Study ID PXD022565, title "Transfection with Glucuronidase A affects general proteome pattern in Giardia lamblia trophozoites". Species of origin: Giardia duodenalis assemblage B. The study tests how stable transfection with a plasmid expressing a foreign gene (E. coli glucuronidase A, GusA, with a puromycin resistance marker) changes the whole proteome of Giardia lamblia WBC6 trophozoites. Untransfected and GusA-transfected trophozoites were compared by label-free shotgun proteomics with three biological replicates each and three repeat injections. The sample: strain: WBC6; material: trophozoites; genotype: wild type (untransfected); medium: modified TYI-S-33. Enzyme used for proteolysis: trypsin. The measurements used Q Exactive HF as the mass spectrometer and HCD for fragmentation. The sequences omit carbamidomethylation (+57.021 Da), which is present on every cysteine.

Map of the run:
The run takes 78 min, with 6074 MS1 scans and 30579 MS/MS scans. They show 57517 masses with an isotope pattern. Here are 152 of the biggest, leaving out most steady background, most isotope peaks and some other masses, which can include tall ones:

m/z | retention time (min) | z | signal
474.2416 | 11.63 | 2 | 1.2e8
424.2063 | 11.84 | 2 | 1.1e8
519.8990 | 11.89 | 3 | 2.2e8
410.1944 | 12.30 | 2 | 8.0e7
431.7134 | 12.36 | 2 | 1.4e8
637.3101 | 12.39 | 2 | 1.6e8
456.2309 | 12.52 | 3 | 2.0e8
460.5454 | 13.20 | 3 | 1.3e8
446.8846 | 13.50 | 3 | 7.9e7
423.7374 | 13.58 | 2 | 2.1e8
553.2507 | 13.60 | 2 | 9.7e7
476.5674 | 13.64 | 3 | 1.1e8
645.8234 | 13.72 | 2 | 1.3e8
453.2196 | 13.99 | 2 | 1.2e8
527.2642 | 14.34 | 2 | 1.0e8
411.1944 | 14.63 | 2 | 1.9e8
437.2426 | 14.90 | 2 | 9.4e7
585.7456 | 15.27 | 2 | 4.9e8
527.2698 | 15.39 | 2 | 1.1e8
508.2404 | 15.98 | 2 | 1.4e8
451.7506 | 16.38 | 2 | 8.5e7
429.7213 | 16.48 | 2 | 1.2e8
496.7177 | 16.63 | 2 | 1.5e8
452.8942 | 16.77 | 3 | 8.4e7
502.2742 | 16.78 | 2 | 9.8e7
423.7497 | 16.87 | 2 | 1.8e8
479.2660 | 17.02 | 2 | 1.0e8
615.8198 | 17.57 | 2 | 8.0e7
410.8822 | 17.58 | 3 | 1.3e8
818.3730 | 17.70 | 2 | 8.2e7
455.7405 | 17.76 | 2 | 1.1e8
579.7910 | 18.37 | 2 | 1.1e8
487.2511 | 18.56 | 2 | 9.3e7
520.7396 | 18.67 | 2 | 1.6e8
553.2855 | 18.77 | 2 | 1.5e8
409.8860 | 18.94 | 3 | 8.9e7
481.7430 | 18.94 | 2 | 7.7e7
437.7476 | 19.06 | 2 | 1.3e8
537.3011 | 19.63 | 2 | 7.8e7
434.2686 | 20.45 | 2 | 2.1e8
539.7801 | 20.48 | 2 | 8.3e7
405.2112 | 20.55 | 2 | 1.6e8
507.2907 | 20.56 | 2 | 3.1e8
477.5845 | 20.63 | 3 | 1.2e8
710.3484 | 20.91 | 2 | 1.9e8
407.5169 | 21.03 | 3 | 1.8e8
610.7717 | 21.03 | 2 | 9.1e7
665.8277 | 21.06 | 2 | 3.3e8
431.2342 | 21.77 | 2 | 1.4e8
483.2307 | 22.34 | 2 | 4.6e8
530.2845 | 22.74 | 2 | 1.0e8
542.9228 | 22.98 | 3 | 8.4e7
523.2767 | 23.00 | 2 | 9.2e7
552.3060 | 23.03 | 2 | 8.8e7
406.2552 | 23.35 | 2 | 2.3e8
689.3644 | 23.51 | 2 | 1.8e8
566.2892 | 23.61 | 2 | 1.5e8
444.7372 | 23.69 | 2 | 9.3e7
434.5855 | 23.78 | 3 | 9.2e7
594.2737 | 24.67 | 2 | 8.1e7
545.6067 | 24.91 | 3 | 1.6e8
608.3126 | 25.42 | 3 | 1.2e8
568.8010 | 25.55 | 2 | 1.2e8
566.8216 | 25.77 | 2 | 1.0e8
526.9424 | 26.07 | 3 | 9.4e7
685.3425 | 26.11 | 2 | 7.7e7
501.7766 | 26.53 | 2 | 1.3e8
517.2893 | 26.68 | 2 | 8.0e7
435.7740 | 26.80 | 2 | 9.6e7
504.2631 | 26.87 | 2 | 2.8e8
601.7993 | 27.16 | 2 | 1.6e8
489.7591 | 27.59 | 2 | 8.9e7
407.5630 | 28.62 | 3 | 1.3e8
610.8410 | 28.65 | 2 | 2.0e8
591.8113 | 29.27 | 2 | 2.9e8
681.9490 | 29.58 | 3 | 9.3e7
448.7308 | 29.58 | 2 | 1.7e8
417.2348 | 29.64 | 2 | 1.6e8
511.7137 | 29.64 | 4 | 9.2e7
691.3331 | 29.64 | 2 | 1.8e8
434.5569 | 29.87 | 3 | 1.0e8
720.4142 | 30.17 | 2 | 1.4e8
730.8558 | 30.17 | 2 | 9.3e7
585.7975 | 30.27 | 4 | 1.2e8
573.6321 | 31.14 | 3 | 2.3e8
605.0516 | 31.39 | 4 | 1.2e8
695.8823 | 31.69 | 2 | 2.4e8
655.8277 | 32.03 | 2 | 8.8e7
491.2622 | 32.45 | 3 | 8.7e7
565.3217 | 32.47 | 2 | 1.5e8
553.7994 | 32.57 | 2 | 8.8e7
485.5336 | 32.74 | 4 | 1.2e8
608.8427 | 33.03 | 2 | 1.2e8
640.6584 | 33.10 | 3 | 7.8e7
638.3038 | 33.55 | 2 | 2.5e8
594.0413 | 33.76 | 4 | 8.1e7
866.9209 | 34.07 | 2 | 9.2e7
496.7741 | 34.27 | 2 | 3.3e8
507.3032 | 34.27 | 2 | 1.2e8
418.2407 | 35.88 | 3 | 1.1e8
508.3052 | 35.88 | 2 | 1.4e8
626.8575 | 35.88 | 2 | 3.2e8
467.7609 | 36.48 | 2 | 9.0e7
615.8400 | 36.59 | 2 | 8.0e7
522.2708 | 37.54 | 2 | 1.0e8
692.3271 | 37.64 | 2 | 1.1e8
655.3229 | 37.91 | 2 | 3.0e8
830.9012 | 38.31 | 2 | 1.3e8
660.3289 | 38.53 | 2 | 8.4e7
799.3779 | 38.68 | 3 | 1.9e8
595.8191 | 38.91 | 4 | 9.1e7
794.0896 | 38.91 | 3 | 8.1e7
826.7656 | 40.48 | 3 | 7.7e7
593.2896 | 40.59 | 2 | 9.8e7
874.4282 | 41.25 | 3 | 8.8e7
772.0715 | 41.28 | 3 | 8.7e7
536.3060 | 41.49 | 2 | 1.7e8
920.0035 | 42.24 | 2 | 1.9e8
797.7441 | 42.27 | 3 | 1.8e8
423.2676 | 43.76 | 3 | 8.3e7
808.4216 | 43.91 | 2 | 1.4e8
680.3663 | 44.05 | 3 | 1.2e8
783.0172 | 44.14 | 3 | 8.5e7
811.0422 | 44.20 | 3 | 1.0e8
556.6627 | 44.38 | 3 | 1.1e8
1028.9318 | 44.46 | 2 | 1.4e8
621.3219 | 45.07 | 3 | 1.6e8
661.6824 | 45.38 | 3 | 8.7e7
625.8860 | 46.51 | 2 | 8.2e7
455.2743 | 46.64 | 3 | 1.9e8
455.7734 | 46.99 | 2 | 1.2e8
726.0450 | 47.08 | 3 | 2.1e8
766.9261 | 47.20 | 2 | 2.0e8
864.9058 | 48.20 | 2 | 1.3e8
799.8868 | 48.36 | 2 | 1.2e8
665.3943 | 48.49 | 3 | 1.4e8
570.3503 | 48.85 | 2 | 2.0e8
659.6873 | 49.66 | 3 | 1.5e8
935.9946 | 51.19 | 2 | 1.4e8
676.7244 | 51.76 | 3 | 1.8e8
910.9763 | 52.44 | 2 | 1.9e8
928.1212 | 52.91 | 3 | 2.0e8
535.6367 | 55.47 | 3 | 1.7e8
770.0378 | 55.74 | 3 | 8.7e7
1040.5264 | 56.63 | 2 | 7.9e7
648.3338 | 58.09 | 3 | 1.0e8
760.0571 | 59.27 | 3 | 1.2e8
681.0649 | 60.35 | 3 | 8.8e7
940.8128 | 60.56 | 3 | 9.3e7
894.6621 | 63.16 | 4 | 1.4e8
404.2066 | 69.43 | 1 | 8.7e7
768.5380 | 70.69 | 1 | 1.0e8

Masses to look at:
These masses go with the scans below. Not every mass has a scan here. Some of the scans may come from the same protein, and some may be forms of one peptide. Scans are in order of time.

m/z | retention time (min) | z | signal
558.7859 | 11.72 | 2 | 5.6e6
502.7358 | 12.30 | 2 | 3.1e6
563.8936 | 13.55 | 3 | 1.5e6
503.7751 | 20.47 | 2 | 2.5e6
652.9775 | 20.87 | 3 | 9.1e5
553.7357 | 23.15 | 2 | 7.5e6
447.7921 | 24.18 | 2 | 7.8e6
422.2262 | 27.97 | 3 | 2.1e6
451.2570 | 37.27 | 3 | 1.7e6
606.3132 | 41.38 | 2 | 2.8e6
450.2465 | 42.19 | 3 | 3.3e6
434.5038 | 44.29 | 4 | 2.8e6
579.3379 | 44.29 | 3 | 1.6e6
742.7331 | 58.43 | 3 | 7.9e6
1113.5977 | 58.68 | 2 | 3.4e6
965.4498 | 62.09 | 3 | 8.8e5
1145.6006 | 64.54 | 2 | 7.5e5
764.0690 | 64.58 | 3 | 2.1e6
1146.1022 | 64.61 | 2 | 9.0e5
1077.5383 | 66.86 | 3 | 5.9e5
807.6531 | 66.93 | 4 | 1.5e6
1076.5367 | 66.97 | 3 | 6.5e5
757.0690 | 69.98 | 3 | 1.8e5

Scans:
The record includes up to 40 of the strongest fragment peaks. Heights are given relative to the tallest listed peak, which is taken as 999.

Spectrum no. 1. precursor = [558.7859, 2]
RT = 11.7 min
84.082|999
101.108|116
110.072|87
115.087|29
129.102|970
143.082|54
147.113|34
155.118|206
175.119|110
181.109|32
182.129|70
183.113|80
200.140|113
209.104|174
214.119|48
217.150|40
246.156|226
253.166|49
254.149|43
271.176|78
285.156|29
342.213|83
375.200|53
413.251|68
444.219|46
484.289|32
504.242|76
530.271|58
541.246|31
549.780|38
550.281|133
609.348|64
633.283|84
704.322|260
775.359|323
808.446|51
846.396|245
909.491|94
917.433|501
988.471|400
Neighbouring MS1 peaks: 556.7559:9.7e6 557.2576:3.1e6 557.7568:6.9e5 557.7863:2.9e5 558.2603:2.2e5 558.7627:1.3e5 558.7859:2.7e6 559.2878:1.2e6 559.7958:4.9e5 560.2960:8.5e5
Annotation: y1 +R 175.119, y2 +A 246.156, y3 +E 375.200, y4 +E 504.242, y5 +E 633.283, y6 +A 704.322, y7 +A 775.359, y8 +A 846.396, y9 +A 917.433, y10 +A 988.471, b2 +KA 200.140, b3 +A 271.176, b4 +A 342.213, b5 +A 413.251, b6 +A 484.289, b2-H2O 182.129, b2-NH3 183.113, b3-H2O 253.166, b3-NH3 254.149, a1 101.108, p-H2O^2 549.780, int(AA-CO) 115.087, int(AA) 143.082, int(AAA) 214.119, int(AAAA) 285.156, immonium K-NH3 84.082
Assignment: KAAAAAEEEAR
Probability correct: 0.99

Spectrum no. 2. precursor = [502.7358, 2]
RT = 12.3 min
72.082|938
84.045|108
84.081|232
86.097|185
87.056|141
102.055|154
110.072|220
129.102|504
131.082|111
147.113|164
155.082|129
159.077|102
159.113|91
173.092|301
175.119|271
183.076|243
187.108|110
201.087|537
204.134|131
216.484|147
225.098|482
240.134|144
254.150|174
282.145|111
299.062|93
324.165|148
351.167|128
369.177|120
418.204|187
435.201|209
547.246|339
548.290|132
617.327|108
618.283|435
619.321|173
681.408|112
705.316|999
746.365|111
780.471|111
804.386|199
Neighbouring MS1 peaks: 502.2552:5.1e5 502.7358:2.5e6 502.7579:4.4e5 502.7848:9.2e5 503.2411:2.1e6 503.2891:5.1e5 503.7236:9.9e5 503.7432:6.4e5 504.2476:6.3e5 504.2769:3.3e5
Annotation: y1 +R 175.119, y3 +NE 418.204, y4 +E 547.246, y5 +A 618.283, y6 +S 705.316, y7 +V 804.386, b2 +EA 201.087, b2-H2O 183.076, b3-H2O 282.145, b4-H2O 369.177, a1 102.055, a2 173.092, int(SA-CO) 131.082, int(SA) 159.077, int(VS-CO) 159.113, int(VS) 187.108, immonium V 72.082, immonium E-H2O 84.045, immonium N 87.056
Assignment: EAVSAENER
Probability correct: 0.99

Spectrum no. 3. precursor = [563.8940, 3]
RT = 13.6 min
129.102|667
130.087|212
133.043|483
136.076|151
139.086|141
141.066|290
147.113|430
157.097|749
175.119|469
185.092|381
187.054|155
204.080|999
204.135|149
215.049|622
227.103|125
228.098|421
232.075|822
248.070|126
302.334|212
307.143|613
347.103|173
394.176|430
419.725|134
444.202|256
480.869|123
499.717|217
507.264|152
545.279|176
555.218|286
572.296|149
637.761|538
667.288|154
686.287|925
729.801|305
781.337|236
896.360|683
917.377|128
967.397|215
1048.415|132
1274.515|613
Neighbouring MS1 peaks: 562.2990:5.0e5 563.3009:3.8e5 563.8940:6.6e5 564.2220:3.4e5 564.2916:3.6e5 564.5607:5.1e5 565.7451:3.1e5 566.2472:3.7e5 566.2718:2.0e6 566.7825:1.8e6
Annotation: y1 +K 147.113, y2 +C 307.143, y3 +H 444.202, y4 +K 572.296, y7 +DDD 917.377, y8 +M 1048.415, y10 +PE 1274.515, y10^2 637.761, y11^2 +P 686.287, y12^2 +S 729.801, b2 +AC 232.075, y1-H2O 129.102, y1-NH3 130.087, a2 204.080, int(SP-CO) 157.097, int(SP) 185.092, int(PE) 227.103, int(CS) 248.070, immonium C(cam) 133.043
Assignment: ACSPPEMDDDKHCK
Probability correct: 0.99

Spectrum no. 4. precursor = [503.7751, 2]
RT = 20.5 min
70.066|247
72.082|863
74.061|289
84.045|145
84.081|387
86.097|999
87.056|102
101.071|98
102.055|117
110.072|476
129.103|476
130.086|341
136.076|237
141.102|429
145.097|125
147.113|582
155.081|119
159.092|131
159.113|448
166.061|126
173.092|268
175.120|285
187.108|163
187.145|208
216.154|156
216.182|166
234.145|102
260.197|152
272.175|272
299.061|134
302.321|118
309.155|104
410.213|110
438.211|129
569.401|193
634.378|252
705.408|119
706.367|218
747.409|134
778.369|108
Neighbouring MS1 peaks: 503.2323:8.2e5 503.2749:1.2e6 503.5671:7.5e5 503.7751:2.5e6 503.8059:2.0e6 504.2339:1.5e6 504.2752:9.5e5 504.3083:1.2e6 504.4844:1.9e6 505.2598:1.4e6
Annotation: y1 +K 147.113, y2 +I 260.197, y6 634.378, y7 +A 705.408, y1-H2O 129.103, y1-NH3 130.086, a1 102.055, a2 173.092, immonium T 74.061, immonium E-H2O 84.045, immonium K-NH3 84.081, immonium L/I 86.097
Assignment: EATASSISIK
Probability correct: 0.90

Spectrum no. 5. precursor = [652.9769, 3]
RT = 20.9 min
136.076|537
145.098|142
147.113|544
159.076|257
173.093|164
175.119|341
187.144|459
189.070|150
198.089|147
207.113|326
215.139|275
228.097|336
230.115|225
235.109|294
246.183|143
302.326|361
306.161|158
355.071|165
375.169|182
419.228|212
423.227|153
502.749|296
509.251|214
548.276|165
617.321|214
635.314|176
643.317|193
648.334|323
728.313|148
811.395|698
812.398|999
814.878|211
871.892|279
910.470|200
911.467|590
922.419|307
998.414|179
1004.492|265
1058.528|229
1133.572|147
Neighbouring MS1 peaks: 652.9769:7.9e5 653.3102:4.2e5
Annotation: y1 +K 147.113, y2 +V 246.183, y10 1133.572, y14^2 814.878, y15^2 +N 871.892, y16^2 +T 922.419, b2 +IT 215.139, y9-H2O 1058.528, a2 187.144, int(ATG) 230.115, immonium Y 136.076
Assignment: ITNCYATGEKDQQMAVK
Probability correct: 0.90

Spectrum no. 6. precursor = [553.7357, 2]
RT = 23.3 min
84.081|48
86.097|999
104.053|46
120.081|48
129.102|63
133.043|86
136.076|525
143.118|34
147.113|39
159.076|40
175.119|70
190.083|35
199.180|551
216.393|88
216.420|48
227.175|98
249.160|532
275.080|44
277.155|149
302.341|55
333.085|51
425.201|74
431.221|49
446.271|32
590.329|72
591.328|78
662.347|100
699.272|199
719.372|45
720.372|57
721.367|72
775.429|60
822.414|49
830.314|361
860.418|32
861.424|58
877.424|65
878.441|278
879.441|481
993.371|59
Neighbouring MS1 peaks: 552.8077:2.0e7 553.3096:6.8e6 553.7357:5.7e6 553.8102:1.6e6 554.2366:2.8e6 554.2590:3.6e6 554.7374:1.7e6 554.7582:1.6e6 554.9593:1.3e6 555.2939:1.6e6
Annotation: y1 +K 147.113, y3 +YD 425.201, y6 +GGC 699.272, y7 +M 830.314, y8 +Y 993.371, b2 +LY 277.155, y1-H2O 129.102, a2 249.160, int(GGC) 275.080, immonium K-NH3 84.081, immonium L/I 86.097, immonium M 104.053, immonium C(cam) 133.043, immonium Y 136.076
Assignment: LYMGGCYDK
Probability correct: 0.99
Likely co-fragmented peptide: DGCLSESALR/2 at m/z 554.26, with y1 175.119, b3 333.085, y4 446.271, y6 662.347, y7 775.429

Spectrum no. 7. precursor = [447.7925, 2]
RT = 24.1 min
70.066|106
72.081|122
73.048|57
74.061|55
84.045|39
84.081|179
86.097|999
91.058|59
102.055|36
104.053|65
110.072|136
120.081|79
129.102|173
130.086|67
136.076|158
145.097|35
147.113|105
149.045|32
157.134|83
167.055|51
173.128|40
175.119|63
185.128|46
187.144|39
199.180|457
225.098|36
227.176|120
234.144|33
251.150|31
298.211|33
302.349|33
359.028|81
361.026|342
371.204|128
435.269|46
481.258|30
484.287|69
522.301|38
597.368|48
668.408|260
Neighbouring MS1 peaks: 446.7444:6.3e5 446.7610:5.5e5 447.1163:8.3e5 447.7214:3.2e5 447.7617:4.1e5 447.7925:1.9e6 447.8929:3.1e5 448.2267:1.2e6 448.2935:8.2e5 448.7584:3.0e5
Annotation: y1 +K 147.113, y2 +S 234.144, y3 +H 371.204, y4 +I 484.287, y5 +I 597.368, y6 +A 668.408, b2 +LI 227.176, b3 +A 298.211, y1-H2O 129.102, y1-NH3 130.086, a2 199.180, int(IA-CO) 157.134, int(IA) 185.128, int(HS) 225.098, int(IH) 251.150, int(AIIH) 435.269, immonium K-NH3 84.081, immonium L/I 86.097, immonium H 110.072
Assignment: LIAIIHSK
Probability correct: 0.99

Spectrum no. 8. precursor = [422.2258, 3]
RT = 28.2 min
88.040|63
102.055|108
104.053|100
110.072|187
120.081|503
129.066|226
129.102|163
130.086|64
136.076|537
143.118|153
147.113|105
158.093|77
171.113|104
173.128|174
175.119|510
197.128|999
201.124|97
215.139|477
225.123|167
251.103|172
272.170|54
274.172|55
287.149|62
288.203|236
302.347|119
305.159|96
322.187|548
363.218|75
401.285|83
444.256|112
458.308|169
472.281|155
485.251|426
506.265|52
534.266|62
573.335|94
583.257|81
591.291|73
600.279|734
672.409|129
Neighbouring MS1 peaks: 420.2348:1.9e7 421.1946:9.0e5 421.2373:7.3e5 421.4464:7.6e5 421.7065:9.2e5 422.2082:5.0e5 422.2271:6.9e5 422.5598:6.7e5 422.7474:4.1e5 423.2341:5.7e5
Annotation: y1 +R 175.119, y2 +L 288.203, y3 +L 401.285, y4 +G 458.308, y5 +D 573.335, b4 534.266, b5 +G 591.291, y1-NH3 158.093, immonium D 88.040, immonium E 102.055, immonium F 120.081
Assignment: TRFEGTDGLLR
Probability correct: 0.99

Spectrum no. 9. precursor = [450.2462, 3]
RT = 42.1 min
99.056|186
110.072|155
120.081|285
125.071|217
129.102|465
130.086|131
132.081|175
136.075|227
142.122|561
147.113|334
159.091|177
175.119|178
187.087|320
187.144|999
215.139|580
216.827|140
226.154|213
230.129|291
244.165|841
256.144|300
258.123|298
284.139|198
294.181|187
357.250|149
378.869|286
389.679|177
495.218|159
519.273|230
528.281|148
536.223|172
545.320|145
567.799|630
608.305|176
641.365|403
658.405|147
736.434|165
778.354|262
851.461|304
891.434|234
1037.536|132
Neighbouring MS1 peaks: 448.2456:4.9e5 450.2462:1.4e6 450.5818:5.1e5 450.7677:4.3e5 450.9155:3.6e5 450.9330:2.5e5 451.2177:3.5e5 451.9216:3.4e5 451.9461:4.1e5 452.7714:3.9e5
Annotation: y1 +K 147.113, y2 +P 244.165, y3 +L 357.250, y6 +HIE 736.434, y7 +D 851.461, y8 +W 1037.536, y8^2 519.273, y9^2 +P 567.799, y9^3 378.869, b2 +IT 215.139, y1-H2O 129.102, y1-NH3 130.086, y2-H2O 226.154, b3-H2O 294.181, a2 187.144, int(PW-CO) 256.144, int(PW) 284.139, int(DHIE) 495.218, int(PWDH) 536.223, int(PWDHIE) 778.354, immonium H 110.072, immonium W 159.091
Assignment: ITPWDHIELPK
Probability correct: 0.99

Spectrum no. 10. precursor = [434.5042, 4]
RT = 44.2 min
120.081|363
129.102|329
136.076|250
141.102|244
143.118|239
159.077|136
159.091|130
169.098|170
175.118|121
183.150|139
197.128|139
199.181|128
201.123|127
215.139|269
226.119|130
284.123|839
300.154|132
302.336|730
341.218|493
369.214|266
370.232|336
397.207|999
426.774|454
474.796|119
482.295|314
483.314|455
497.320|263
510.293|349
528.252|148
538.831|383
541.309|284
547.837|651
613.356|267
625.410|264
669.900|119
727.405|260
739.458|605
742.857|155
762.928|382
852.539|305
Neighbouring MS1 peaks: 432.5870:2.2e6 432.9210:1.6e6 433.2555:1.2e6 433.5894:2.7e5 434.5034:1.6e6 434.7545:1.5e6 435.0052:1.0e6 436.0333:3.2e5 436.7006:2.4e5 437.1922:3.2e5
Annotation: y3 +PPK 341.218, y4 +R 497.320, y5 +K 625.410, y6 +N 739.458, y6^2 370.232, y7 +L 852.539, y7^2 426.774, y8^2 +L 483.314, y9^2 +E 547.837, y10^2 +M 613.356, y11^2 +L 669.900, y12^2 +D 727.405, y13^2 +A 762.928, y14^3 +P 541.309, b4 397.207, b5 +L 510.293, y1-H2O 129.102, y8-NH3^2 474.796, y9-H2O^2 538.831, a2 183.150, a4 369.214, a5 482.295, int(PA-CO) 141.102, int(PA) 169.098, int(PAD) 284.123, int(ADL) 300.154
Assignment: LPADLMELLNKRPPK
Probability correct: 0.99

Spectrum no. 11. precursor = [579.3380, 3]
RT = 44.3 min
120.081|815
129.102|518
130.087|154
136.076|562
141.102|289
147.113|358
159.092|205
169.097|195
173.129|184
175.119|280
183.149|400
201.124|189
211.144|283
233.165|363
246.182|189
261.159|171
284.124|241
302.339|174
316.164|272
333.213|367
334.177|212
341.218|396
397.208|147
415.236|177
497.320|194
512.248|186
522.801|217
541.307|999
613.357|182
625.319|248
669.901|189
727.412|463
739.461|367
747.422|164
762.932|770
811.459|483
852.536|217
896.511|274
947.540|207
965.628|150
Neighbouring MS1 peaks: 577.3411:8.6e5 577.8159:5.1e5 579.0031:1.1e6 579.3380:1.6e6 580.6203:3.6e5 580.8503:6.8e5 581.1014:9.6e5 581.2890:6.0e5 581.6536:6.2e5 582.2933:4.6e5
Annotation: y1 +K 147.113, y3 +PP 341.218, y4 +R 497.320, y6 +NK 739.461, y7 +L 852.536, y8 +L 965.628, y10^2 +ME 613.357, y11^2 +L 669.901, y12^2 +D 727.412, y13^2 +A 762.932, y14^2 +P 811.459, y14^3 541.307, b2 +LP 211.144, b4 +AD 397.208, y1-H2O 129.102, y1-NH3 130.087, a2 183.149, int(PAD) 284.124
Assignment: LPADLMELLNKRPPK picked at isotope +1
Probability correct: 0.99

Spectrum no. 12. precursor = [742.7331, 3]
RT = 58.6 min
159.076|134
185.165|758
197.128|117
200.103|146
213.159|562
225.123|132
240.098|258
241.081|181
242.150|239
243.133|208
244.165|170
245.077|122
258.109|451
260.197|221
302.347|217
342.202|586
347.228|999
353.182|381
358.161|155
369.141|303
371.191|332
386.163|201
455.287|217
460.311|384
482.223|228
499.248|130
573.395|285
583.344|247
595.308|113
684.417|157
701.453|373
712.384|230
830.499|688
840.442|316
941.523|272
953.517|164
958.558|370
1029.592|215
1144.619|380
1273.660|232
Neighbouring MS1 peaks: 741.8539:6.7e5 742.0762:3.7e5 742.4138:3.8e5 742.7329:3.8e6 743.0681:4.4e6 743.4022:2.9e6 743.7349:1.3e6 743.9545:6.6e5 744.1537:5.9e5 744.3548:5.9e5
Annotation: y2 +LK 260.197, y3 +S 347.228, y4 +L 460.311, y5 +L 573.395, y6 +Q 701.453, y7 +E 830.499, y8 +Q 958.558, y9 +A 1029.592, y10 +D 1144.619, y11 +E 1273.660, b2 +LV 213.159, b3 +E 342.202, b4 +L 455.287, b5 +Q 583.344, b6 +E 712.384, b7 +Q 840.442, y8-NH3 941.523, a2 185.165, int(AQ) 200.103, int(EL-H2O) 225.123, int(QE-H2O) 240.098, int(LQ) 242.150, int(EL) 243.133, int(ED) 245.077, int(QE) 258.109, int(ELQ-H2O) 353.182, int(LED) 358.161, int(ELQ) 371.191, int(QEQ) 386.163, int(LQEQ) 499.248
Assignment: LVELQEQLEDAQEQLLSLK
Probability correct: 0.99

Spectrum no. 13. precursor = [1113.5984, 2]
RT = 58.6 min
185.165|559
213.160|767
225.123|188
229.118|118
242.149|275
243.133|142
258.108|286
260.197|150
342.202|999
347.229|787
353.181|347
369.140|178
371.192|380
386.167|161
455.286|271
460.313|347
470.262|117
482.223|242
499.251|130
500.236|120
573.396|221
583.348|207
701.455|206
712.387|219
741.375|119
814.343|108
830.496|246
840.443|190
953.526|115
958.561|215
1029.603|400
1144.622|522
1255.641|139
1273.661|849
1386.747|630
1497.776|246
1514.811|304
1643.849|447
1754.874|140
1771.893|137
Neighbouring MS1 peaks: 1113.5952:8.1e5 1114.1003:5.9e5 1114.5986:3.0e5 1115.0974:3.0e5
Same neutral mass as scan 12, at another charge and at about the same time. Shared peaks include that scan's y4, y5, y6, y7, y8, y9, y10 and y11.
Annotation: y2 +LK 260.197, y3 +S 347.229, y4 +L 460.313, y5 +L 573.396, y6 +Q 701.455, y7 +E 830.496, y8 +Q 958.561, y9 +A 1029.603, y10 +D 1144.622, y11 +E 1273.661, y12 +L 1386.747, y13 +Q 1514.811, y14 +E 1643.849, y15 +Q 1771.893, b2 +LV 213.160, b3 +E 342.202, b4 +L 455.286, b5 +Q 583.348, b6 +E 712.387, b7 +Q 840.443, b8 +L 953.526, y13-NH3 1497.776, y15-NH3 1754.874, a2 185.165, int(EL-H2O) 225.123, int(VE) 229.118, int(LQ) 242.149, int(EL) 243.133, int(QE) 258.108, int(ELQ-H2O) 353.181, int(ELQ) 371.192, int(QEQ) 386.167, int(VELQ) 470.262, int(LQEQ) 499.251, int(ELQE) 500.236
Assignment: LVELQEQLEDAQEQLLSLK
Probability correct: 0.99

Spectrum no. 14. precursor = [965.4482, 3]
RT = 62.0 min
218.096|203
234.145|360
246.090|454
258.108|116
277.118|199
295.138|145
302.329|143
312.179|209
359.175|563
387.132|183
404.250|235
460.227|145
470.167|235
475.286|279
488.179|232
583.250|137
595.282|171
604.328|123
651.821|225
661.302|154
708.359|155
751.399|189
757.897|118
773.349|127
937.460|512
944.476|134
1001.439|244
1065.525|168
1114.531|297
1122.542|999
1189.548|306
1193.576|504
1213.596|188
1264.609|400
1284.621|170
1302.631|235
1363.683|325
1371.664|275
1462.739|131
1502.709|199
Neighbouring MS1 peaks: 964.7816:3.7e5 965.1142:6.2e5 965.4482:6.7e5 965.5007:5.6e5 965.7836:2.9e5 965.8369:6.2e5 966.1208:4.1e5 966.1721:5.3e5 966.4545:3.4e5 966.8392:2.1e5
Annotation: y2 +HR 312.179, y5 +AYD 661.302, y16^2 937.460, b2 +FE 277.118, b14-H2O 1502.709
Assignment: FESALCEALGIESLDELDQIAYDHR
Probability correct: 0.60

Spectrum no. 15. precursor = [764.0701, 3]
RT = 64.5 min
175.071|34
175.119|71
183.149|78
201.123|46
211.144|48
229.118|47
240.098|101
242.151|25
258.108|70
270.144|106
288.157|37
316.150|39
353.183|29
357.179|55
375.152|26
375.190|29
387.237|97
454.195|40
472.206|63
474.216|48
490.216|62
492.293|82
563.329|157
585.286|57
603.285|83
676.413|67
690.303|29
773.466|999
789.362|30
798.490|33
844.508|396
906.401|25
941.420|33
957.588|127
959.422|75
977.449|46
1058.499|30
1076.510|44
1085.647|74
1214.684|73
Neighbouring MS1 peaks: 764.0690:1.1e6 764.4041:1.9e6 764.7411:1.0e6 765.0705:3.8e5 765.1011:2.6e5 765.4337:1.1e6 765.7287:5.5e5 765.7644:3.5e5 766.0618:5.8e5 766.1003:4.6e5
Annotation: y1 +R 175.119, y4 +GFL 492.293, y5 +A 563.329, y6 +L 676.413, y7 +P 773.466, y7^2 387.237, y8 +A 844.508, y9 +L 957.588, y10 +Q 1085.647, y11 +E 1214.684, b2 +SS 175.071, b3 +I 288.157, b4 +S 375.190, b5 +D 490.216, b9 906.401, b10 +A 977.449, b11 +V 1076.510, b3-H2O 270.144, b4-H2O 357.179, b5-H2O 472.206, b6-H2O 585.286, b10-H2O 959.422, b11-H2O 1058.499, int(PL-CO) 183.149, int(SI) 201.123, int(PL) 211.144, int(DI) 229.118, int(EQ-H2O) 240.098, int(QL) 242.151, int(EQ) 258.108, int(ISD) 316.150, int(SDTA) 375.152
Assignment: SSISDISDTAVEQLAPLAGFLR
Probability correct: 0.99

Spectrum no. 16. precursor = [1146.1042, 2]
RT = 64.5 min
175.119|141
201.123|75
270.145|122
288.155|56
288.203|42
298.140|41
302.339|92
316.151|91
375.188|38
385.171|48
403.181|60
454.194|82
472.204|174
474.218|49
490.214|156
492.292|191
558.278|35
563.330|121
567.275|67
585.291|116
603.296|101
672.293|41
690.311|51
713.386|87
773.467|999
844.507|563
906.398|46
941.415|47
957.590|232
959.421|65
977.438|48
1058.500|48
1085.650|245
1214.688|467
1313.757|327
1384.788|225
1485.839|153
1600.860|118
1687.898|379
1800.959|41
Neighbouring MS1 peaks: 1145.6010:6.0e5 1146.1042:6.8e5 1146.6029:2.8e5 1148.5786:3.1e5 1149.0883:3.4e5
Annotation: y1 +R 175.119, y2 +L 288.203, y4 +GF 492.292, y5 +A 563.330, y7 +PL 773.467, y8 +A 844.507, y9 +L 957.590, y10 +Q 1085.650, y11 +E 1214.688, y12 +V 1313.757, y13 +A 1384.788, y14 +T 1485.839, y15 +D 1600.860, y16 +S 1687.898, y17 +I 1800.959, b3 +SSI 288.155, b4 +S 375.188, b5 +D 490.214, b6 +I 603.296, b9 +SDT 906.398, b10 +A 977.438, b3-H2O 270.145, b5-H2O 472.204, b6-H2O 585.291, b10-H2O 959.421, b11-H2O 1058.500, int(SI) 201.123, int(ISD-H2O) 298.140, int(ISD) 316.151, int(SISD) 403.181
Assignment: SSISDISDTAVEQLAPLAGFLR picked at isotope +1
Probability correct: 0.99

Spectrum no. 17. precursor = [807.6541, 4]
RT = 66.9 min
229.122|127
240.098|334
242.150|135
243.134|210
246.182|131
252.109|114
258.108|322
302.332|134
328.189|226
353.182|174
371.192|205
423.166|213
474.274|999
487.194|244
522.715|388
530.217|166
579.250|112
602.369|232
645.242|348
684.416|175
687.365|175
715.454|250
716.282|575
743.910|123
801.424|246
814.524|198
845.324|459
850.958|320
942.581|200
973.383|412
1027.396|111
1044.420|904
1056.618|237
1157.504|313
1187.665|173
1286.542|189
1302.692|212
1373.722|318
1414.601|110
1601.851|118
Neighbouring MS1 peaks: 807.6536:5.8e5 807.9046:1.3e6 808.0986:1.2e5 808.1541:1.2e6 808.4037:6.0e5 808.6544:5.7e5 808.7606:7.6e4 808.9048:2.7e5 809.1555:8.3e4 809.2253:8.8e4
Annotation: y2 +VK 246.182, y4 +PM 474.274, y5 +K 602.369, y6 +L 715.454, y7 +V 814.524, y9 +GA 942.581, y10 +N 1056.618, y11 +M 1187.665, y12 +D 1302.692, y13 +A 1373.722, y13^2 687.365, y14^2 +I 743.910, y15 +D 1601.851, y15^2 801.424, y16^2 +V 850.958, b2 +HN 252.109, b4 +FM 530.217, b5 +D 645.242, b6 +A 716.282, b7 +E 845.324, b7^2 423.166, b8 +Q 973.383, b8^2 487.194, b9 +A 1044.420, b9^2 522.715, b10 +L 1157.504, b10^2 579.250, b11 +E 1286.542, b12 +Q 1414.601, b9-NH3 1027.396, int(EQ-H2O) 240.098, int(QL) 242.150, int(LE) 243.134, int(EQ) 258.108, int(LVD) 328.189, int(LEQ-H2O) 353.182, int(LEQ) 371.192
Assignment: HNFMDAEQALEQLVDIADMNGAVLKPMVK
Probability correct: 0.99

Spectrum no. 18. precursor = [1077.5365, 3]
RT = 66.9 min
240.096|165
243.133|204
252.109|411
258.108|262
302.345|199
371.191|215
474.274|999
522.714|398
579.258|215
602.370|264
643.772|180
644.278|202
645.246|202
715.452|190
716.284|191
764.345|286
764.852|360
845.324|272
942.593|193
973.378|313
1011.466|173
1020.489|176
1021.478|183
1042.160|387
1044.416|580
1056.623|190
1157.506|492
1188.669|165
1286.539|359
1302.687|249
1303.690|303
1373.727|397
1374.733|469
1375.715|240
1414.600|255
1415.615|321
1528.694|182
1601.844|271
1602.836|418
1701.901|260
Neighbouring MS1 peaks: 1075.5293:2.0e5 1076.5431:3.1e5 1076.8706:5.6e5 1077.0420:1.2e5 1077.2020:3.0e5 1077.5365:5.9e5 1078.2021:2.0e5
Annotation: y4 474.274, y5 +K 602.370, y6 +L 715.452, y9 +GAV 942.593, y10 +N 1056.623, y12 +DM 1302.687, y13 +A 1373.727, y15 +DI 1601.844, b2 +HN 252.109, b5 +FMD 645.246, b6 +A 716.284, b7 +E 845.324, b8 +Q 973.378, b9 +A 1044.416, b9^2 522.714, b10 +L 1157.506, b10^2 579.258, b11 +E 1286.539, b11^2 643.772, b12 +Q 1414.600, b13^2 +L 764.345, int(EQ-H2O) 240.096, int(LE) 243.133, int(EQ) 258.108, int(LEQ) 371.191, b11^2 iso1 644.278, b13^2 iso1 764.852, y12 iso1 1303.690, y13 iso1 1374.733, b12 iso1 1415.615, y15 iso1 1602.836
Assignment: HNFMDAEQALEQLVDIADMNGAVLKPMVK picked at isotope +3
Probability correct: 0.99

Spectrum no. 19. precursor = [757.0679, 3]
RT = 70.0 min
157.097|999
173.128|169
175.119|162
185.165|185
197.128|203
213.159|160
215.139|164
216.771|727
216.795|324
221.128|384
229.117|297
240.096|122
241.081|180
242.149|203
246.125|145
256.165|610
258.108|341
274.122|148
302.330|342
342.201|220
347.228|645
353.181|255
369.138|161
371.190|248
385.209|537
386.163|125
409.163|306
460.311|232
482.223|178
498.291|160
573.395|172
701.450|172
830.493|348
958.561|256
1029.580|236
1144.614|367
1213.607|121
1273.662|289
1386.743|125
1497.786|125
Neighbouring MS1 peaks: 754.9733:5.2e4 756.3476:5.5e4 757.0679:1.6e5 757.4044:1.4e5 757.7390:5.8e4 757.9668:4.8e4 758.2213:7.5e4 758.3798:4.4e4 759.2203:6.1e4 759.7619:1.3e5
Relative to scan 13, the neutral mass is about 43.00 Da heavier. Shared peaks include that scan's y5, y6, y7, y8, y9, y10, y11 and y12. Moved by the same mass: that scan's b2 to 256.165, b3 to 385.209, b4 to 498.291.
Annotation: y3 +SLK 347.228, y4 +L 460.311, y5 +L 573.395, y6 +Q 701.450, y7 +E 830.493, y8 +Q 958.561, y9 +A 1029.580, y10 +D 1144.614, y11 +E 1273.662, y12 +L 1386.743, b1 +[Carbamyl]-L 157.097, b2 +V 256.165, b3 +E 385.209, b4 +L 498.291, y13-NH3 1497.786, int(VE) 229.117, int(QE-H2O) 240.096, int(LQ) 242.149, int(QE) 258.108, int(VEL) 342.201, int(ELQ-H2O) 353.181, int(ELQ) 371.190, int(QEQ) 386.163
Assignment: [Carbamyl]-LVELQEQLEDAQEQLLSLK
Probability correct: 0.90

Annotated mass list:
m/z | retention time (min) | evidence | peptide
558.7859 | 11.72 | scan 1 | KAAAAAEEEAR
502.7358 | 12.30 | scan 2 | EAVSAENER
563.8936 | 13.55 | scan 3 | ACSPPEMDDDKHCK
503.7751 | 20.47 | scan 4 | EATASSISIK
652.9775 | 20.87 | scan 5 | ITNCYATGEKDQQMAVK
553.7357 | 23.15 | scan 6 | LYMGGCYDK
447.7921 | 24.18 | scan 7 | LIAIIHSK
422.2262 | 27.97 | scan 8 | TRFEGTDGLLR
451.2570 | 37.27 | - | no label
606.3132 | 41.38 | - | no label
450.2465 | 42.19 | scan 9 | ITPWDHIELPK
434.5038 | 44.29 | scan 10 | LPADLMELLNKRPPK
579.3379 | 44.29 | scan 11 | LPADLMELLNKRPPK picked at isotope +1
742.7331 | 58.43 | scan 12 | LVELQEQLEDAQEQLLSLK
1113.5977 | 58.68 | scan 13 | LVELQEQLEDAQEQLLSLK
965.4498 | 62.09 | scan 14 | FESALCEALGIESLDELDQIAYDHR (uncertain)
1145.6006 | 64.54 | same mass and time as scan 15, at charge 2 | SSISDISDTAVEQLAPLAGFLR
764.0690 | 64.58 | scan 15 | SSISDISDTAVEQLAPLAGFLR
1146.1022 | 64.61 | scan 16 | SSISDISDTAVEQLAPLAGFLR picked at isotope +1
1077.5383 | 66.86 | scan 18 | HNFMDAEQALEQLVDIADMNGAVLKPMVK picked at isotope +3
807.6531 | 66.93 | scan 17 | HNFMDAEQALEQLVDIADMNGAVLKPMVK
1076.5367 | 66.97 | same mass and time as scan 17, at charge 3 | HNFMDAEQALEQLVDIADMNGAVLKPMVK
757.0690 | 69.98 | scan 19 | [Carbamyl]-LVELQEQLEDAQEQLLSLK